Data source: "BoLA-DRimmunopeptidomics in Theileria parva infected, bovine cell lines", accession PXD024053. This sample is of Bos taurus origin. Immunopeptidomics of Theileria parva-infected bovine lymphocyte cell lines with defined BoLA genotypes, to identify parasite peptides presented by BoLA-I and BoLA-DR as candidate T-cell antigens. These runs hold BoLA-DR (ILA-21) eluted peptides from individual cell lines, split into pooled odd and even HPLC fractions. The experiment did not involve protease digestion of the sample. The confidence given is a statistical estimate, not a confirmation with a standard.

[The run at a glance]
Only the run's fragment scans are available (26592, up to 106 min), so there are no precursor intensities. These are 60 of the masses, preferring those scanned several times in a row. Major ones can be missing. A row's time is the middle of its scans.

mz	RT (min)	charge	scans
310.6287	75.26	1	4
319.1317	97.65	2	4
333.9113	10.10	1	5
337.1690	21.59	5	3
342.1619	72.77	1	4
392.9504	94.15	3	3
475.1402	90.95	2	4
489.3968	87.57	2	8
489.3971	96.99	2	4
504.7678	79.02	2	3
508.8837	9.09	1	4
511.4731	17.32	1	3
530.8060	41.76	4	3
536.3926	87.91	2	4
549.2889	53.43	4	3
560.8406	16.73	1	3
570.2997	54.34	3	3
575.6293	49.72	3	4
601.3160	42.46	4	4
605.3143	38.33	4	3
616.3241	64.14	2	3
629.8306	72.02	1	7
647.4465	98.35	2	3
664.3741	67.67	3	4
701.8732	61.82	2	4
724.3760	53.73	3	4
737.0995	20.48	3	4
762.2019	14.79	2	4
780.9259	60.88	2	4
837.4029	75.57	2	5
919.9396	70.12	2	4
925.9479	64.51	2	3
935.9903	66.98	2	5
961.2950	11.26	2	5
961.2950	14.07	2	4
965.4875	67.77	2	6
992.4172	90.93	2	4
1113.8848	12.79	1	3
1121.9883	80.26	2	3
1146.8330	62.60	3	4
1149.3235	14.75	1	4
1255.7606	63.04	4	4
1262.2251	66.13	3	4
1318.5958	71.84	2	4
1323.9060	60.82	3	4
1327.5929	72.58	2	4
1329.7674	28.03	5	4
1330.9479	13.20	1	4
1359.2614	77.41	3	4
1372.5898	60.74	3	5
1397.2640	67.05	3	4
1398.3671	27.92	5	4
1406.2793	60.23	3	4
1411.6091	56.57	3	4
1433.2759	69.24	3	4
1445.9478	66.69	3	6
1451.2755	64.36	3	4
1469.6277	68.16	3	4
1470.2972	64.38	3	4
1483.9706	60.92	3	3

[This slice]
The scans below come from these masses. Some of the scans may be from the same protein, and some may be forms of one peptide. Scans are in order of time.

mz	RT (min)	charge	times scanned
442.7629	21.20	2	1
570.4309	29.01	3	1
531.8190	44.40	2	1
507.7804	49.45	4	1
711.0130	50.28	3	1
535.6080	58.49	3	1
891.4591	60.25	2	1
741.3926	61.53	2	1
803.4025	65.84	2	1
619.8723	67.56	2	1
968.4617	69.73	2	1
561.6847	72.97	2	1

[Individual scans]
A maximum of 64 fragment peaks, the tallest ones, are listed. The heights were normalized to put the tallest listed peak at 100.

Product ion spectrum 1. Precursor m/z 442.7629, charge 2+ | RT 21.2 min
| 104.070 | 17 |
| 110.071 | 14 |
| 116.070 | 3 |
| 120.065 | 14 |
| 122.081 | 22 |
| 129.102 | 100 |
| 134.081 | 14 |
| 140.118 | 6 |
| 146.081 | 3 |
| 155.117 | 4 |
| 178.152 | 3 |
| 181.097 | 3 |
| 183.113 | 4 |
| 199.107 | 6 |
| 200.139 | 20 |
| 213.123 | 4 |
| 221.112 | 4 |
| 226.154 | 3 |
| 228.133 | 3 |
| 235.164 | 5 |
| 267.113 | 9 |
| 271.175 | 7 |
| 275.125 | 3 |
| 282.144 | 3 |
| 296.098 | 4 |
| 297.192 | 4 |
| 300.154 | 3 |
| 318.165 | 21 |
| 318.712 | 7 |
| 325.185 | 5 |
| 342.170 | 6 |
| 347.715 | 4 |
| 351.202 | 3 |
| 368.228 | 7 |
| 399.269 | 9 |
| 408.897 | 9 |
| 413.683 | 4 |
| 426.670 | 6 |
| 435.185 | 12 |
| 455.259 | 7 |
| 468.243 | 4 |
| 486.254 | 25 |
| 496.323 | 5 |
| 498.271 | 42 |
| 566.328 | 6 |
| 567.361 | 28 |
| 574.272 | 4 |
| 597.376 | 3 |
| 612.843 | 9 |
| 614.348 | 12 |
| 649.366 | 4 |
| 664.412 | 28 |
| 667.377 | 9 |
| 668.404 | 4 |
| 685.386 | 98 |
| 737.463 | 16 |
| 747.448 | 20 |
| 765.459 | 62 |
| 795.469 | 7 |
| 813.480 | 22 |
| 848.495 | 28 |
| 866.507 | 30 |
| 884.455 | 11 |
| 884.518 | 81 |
Peak identities:
120.065: y1 +T
221.112: y2 +T
318.165: y3 +P
486.254: y5 +PA
614.348: y6 +K
685.386: y7 +A
813.480: y8 +K
200.139: b2 +AK
271.175: b3 +A
399.269: b4 +K
496.323: b5 +P
567.361: b6 +A
664.412: b7 +P
765.459: b8 +T
300.154: y3-18
468.243: y5-18
667.377: y7-18
795.469: y8-18
183.113: b2-17
747.448: b8-18
737.463: a8
884.518: prec
181.097: internal PT-18
199.107: internal PT
226.154: internal KP
297.192: internal AKP
368.228: internal AKPA
Best match: AKAKPAPTT (0.99)

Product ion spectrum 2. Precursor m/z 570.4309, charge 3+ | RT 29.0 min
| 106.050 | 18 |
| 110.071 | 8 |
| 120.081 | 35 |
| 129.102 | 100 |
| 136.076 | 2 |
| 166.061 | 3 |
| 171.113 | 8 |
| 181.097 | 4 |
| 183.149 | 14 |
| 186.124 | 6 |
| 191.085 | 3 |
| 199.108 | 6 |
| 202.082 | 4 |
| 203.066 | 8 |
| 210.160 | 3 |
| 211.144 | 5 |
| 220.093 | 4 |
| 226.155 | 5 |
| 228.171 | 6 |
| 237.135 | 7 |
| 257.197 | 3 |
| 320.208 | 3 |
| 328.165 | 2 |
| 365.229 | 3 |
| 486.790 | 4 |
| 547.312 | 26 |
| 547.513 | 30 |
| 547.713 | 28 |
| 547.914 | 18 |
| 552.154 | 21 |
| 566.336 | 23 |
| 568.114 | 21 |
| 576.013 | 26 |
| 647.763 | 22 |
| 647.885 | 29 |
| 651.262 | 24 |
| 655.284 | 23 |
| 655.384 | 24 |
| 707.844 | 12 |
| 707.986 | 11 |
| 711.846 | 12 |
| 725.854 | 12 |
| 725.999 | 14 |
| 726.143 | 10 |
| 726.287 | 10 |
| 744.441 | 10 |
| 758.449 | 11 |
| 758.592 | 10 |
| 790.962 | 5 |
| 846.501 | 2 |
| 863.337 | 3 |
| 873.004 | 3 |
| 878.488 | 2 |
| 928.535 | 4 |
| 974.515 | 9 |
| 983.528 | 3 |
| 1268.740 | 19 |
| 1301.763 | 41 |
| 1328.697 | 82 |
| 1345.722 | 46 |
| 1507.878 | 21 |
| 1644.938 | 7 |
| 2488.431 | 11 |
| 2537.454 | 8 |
Peak identities: none made
Best match: unidentified

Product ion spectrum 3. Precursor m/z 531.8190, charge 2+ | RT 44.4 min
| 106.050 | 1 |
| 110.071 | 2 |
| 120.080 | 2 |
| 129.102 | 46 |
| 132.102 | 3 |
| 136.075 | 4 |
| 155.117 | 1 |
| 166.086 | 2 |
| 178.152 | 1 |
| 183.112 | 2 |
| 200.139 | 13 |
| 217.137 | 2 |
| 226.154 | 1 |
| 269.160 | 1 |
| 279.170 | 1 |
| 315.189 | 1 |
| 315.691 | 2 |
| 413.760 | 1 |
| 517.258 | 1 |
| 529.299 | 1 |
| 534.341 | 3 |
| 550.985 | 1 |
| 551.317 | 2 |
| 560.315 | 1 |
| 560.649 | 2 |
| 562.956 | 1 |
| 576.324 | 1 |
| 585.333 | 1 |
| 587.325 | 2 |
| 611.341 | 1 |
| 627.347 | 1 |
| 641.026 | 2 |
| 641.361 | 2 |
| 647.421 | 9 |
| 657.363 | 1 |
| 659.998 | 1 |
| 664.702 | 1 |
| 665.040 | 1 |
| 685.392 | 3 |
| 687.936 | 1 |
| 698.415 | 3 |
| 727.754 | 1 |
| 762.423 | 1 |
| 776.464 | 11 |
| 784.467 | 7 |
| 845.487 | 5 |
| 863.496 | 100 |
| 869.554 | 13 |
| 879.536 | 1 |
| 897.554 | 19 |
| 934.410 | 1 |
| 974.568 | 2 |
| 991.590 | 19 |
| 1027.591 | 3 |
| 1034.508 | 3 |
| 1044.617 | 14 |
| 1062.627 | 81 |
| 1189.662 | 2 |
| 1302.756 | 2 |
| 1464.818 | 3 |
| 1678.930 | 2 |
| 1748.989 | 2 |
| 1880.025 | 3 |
Peak identities: none made
Best match: no reliable match

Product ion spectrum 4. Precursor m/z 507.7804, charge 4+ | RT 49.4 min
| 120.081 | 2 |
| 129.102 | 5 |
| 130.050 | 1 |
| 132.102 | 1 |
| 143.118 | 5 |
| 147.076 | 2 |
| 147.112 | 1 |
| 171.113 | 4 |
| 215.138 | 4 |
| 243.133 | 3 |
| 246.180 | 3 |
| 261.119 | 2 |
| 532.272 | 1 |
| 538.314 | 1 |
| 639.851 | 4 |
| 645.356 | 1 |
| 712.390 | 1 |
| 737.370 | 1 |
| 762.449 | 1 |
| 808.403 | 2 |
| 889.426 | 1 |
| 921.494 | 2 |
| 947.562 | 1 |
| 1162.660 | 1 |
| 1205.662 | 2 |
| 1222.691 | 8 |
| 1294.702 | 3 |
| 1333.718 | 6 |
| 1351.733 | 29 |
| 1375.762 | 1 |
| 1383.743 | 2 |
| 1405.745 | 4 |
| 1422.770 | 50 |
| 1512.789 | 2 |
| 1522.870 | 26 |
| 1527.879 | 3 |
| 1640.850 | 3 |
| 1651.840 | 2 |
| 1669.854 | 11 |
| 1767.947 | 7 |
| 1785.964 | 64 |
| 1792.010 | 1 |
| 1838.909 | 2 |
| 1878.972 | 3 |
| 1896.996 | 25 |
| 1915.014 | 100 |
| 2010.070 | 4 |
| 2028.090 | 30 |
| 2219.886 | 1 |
Peak identities:
147.112: y1 +K
532.272: y4 +EQQ
645.356: y5 +L
889.426: y7 +DE
1527.879: y12
1785.964: y14 +EE
1915.014: y15 +E
243.133: b2 +LE
1383.743: b11
129.102: y1-18
1767.947: y14-18
1896.996: y15-18
215.138: a2
2028.090: prec
Best match: LEEEIRKLKDELEQQK (0.90)
Likely interfering peptide: VAEFQGKFKILNQ (3+), giving y1 147.076, b2 171.113, y2 261.119, y6 762.449, y8 947.562, y10 1222.691, y11 1351.733, b12 1375.762, y12 1422.770

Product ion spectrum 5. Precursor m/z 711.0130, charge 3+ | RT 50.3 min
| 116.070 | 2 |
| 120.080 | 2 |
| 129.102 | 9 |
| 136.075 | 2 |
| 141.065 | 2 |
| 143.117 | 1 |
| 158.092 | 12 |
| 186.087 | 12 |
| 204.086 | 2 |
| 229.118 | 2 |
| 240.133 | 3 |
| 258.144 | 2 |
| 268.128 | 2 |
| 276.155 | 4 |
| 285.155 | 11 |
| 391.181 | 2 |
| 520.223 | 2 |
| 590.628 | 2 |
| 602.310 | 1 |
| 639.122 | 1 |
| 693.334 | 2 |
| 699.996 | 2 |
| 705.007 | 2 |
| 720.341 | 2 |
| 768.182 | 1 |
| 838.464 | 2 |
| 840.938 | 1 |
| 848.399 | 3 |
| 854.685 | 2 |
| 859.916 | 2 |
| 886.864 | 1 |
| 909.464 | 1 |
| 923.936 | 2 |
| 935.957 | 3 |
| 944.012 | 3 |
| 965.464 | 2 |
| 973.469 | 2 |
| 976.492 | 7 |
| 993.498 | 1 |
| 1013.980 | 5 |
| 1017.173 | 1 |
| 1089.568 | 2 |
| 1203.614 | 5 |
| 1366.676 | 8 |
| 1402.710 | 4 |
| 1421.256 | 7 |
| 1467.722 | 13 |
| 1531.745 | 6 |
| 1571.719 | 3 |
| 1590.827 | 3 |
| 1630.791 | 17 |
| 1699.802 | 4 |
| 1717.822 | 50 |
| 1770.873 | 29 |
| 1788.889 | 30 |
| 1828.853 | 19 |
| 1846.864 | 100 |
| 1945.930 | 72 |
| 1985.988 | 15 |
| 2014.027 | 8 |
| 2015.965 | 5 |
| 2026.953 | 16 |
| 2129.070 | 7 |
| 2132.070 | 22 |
Peak identities:
276.155: y2 +EK
391.181: y3 +D
520.223: y4 +E
720.341: y6 +TV
848.399: y7 +Q
976.492: y8 +K
1089.568: y9 +I
1203.614: y10 +N
602.310: y10^2
1366.676: y11 +Y
1467.722: y12 +T
1630.791: y13 +Y
1717.822: y14 +S
1846.864: y15 +E
923.936: y15^2
1945.930: y16 +V
973.469: y16^2
186.087: b2 +NA
285.155: b3 +V
129.102: y1-18
258.144: y2-18
1699.802: y14-18
1828.853: y15-18
268.128: b3-17
158.092: a2
705.007: prec-18^3
229.118: internal VE
136.075: imm Y
Best match: NAVESYTYNIKQTVEDEK (0.99)

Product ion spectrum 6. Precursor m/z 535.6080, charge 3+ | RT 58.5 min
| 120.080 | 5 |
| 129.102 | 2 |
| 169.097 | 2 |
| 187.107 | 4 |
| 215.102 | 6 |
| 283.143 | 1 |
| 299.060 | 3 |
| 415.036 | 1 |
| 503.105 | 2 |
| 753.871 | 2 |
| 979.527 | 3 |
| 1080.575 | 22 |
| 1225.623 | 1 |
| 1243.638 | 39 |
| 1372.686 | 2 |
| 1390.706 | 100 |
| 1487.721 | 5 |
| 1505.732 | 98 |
Peak identities:
979.527: y8
1080.575: y9 +T
1243.638: y10 +Y
1390.706: y11 +F
1505.732: y12 +D
215.102: b2 +VD
1225.623: y10-18
1372.686: y11-18
1487.721: y12-18
187.107: a2
120.080: imm F
Best match: VDFYTSITRARFE (0.90)

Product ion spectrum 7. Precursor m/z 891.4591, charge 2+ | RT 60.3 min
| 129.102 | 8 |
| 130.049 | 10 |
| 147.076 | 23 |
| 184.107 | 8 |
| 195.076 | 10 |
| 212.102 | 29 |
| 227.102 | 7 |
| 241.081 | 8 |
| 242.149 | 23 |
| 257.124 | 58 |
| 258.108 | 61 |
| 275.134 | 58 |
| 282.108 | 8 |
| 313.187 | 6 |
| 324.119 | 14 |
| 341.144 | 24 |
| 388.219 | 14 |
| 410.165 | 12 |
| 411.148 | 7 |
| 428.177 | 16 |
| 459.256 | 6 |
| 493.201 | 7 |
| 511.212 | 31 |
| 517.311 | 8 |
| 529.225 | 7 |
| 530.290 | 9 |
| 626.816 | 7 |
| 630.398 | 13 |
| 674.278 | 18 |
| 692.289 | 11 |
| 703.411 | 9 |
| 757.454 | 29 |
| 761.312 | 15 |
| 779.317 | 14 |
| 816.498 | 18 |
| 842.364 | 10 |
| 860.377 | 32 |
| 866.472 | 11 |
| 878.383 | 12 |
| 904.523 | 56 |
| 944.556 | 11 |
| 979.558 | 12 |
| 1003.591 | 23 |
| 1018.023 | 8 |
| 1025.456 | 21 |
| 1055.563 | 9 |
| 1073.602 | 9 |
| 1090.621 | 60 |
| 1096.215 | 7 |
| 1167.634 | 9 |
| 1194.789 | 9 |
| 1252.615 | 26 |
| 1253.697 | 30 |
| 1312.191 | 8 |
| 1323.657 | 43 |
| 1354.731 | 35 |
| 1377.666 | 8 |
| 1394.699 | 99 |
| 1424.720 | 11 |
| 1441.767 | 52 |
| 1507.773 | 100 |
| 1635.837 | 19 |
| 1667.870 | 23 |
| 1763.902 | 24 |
Peak identities:
147.076: y1 +Q
275.134: y2 +Q
388.219: y3 +I
459.256: y4 +A
530.290: y5 +A
757.454: y7 +KV
904.523: y8 +F
1003.591: y9 +V
1090.621: y10 +S
1253.697: y11 +Y
1354.731: y12 +T
1441.767: y13 +S
1667.870: y15 +PE
212.102: b2 +NP
341.144: b3 +E
428.177: b4 +S
529.225: b5 +T
692.289: b6 +Y
779.317: b7 +S
878.383: b8 +V
1025.456: b9 +F
1252.615: b11 +KV
626.816: b11^2
1323.657: b12 +A
1394.699: b13 +A
1507.773: b14 +I
1635.837: b15 +Q
130.049: y1-17
257.124: y2-18
258.108: y2-17
1073.602: y10-17
195.076: b2-17
324.119: b3-17
410.165: b4-18
411.148: b4-17
511.212: b5-18
674.278: b6-18
761.312: b7-18
860.377: b8-18
1377.666: b13-17
184.107: a2
227.102: internal PE
242.149: internal IQ
313.187: internal AIQ
Best match: NPESTYSVFKVAAIQQ (0.99)

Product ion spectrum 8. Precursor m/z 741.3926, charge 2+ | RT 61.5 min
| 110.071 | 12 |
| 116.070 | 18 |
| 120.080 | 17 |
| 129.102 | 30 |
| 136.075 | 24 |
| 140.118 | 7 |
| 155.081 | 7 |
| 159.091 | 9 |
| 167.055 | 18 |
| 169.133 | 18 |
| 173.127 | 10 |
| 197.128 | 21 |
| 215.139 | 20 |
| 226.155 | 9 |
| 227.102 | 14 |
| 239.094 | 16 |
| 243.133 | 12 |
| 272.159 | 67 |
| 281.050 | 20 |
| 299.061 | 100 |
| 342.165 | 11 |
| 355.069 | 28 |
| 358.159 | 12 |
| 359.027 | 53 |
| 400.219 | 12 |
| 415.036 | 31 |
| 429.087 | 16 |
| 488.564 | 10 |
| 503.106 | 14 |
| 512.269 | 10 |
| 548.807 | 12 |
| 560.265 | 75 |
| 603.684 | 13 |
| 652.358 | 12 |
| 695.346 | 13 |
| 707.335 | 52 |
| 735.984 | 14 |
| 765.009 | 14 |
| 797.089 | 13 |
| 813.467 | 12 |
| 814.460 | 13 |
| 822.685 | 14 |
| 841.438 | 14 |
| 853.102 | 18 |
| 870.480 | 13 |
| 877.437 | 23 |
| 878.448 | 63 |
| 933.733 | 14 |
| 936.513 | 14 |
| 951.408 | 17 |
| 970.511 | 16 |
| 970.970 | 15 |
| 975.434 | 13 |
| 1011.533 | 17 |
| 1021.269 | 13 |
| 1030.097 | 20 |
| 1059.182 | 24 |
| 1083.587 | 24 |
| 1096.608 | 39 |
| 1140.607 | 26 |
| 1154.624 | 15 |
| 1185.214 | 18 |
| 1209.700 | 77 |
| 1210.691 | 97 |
Peak identities:
116.070: y1 +P
342.165: y3 +PE
512.269: y5 +IG
1011.533: y9
243.133: b2 +LE
358.159: b3 +D
970.511: b8
1083.587: b9 +I
1140.607: b10 +G
227.102: y2-18
215.139: a2
Best match: LEDLEKIEIGPEP (0.90)

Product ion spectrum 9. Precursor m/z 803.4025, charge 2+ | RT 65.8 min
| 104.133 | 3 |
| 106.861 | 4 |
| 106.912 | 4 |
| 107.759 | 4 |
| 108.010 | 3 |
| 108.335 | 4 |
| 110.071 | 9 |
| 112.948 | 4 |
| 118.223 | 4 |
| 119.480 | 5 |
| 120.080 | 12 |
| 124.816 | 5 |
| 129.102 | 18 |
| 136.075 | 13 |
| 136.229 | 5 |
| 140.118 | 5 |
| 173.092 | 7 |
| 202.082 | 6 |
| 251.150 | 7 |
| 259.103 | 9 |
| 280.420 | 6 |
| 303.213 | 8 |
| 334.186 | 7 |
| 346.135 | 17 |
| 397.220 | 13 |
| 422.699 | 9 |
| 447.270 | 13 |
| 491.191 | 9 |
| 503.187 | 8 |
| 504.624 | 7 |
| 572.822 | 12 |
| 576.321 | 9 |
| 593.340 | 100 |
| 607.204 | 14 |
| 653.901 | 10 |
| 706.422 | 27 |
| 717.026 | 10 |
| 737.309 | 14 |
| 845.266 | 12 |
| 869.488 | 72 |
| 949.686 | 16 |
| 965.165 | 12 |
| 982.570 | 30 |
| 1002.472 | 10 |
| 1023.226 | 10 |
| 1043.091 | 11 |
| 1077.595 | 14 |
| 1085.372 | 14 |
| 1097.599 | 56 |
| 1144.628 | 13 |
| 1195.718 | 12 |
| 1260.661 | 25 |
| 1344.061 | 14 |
Peak identities:
397.220: y3 +HIQ
593.340: y5 +PV
706.422: y6 +I
869.488: y7 +Y
982.570: y8 +I
1097.599: y9 +D
1260.661: y10 +Y
259.103: b3 +SGN
346.135: b4 +S
737.309: b7 +YDI
491.191: b5-18
607.204: b6-17
202.082: internal NS
251.150: internal HI
334.186: internal PVH
447.270: internal IPVH
110.071: imm H
136.075: imm Y
Best match: SGNSYDIYIPVHIQ (0.99)

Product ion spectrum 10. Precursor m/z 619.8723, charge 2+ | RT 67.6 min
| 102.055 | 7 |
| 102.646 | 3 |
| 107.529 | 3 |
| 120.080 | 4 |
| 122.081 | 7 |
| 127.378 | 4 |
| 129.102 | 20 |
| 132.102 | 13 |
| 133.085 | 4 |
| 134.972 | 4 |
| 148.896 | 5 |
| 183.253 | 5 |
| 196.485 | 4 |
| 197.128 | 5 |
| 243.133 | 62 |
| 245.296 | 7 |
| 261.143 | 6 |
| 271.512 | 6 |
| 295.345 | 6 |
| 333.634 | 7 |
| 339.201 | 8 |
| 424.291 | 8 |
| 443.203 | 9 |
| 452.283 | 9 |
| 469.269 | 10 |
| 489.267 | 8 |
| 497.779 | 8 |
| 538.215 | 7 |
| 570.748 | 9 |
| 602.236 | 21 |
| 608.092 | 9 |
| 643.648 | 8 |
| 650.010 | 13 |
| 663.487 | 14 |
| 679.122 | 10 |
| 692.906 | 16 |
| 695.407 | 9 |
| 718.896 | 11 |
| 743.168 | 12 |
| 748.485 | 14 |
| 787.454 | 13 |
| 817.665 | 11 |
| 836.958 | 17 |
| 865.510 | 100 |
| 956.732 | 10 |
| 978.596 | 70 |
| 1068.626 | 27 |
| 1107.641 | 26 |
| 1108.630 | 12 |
Peak identities:
132.102: y1 +L
261.143: y2 +E
787.454: y7
1068.626: y10 +PAL
339.201: b4
452.283: b5 +L
695.407: b7 +KD
865.510: b9 +AV
978.596: b10 +L
1107.641: b11 +E
243.133: y2-18
1108.630: y11-17
424.291: a5
102.055: imm E
Best match: LGPALKDAVLEL (0.99)

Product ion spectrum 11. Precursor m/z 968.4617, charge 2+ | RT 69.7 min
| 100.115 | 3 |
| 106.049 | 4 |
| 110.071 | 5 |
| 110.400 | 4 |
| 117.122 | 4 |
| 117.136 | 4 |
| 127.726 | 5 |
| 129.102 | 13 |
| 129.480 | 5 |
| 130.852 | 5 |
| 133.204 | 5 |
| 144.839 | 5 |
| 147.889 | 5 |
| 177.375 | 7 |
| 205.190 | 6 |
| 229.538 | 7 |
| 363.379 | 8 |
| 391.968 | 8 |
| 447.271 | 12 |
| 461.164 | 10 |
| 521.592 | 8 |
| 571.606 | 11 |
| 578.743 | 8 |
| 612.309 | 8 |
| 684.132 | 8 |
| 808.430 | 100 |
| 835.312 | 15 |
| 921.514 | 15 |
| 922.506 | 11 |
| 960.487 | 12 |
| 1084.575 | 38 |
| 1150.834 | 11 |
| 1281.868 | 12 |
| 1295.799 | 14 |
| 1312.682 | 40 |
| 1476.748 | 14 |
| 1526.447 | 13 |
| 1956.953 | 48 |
Peak identities:
612.309: y5
808.430: y7 +PV
921.514: y8 +I
1084.575: y9 +Y
1312.682: y11 +DI
461.164: b5
835.312: b8-17
447.271: internal IPVH
110.071: imm H
Best match: DSGNSYDIYIPVHIQSQ (0.90)

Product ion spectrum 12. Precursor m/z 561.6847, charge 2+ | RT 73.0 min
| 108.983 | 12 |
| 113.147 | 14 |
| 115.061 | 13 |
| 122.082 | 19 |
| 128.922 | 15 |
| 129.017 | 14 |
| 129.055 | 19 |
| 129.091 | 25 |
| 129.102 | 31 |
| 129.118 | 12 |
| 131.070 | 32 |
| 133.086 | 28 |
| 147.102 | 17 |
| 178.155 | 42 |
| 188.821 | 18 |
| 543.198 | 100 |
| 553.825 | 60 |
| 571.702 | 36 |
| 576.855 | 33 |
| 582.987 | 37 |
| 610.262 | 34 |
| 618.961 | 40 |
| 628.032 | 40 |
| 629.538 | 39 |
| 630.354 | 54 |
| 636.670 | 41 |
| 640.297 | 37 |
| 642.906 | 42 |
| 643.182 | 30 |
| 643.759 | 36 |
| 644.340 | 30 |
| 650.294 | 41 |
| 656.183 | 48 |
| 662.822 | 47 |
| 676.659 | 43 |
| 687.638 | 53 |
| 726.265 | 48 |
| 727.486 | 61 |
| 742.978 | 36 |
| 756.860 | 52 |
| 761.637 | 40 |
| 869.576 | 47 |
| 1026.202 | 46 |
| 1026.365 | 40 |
Peak identities: none made
Best match: not identified

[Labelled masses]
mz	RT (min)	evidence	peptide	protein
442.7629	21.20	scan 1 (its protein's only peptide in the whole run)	AKAKPAPTT	RSL1D1 (rests on one peptide)
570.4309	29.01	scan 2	not assigned	-
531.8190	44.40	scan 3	not assigned	-
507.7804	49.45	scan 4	LEEEIRKLKDELEQQK	GIMAP4
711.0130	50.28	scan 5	NAVESYTYNIKQTVEDEK	HSPA2
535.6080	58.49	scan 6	VDFYTSITRARFE	HSPA2
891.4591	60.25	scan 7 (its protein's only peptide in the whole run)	NPESTYSVFKVAAIQQ	SKIC3 (rests on one peptide)
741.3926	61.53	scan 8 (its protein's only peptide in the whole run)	LEDLEKIEIGPEP	INPP5F (rests on one peptide)
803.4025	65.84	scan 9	SGNSYDIYIPVHIQ	MINK1
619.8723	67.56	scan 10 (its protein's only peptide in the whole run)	LGPALKDAVLEL	RFC2 (rests on one peptide)
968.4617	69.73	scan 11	DSGNSYDIYIPVHIQSQ	MINK1
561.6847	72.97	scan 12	not assigned	-

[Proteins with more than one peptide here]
- Scans 5 and 6: 2 peptides of Heat shock-related 70 kDa protein 2 (HSPA2, P34933). These scans cover residues 294-306 and 543-560 of its 636 residues.
- Scans 9 and 11: 2 peptides of non-specific serine/threonine protein kinase (MINK1, F6Q3P6). These scans cover residues 1200-1216 of its 1339 residues.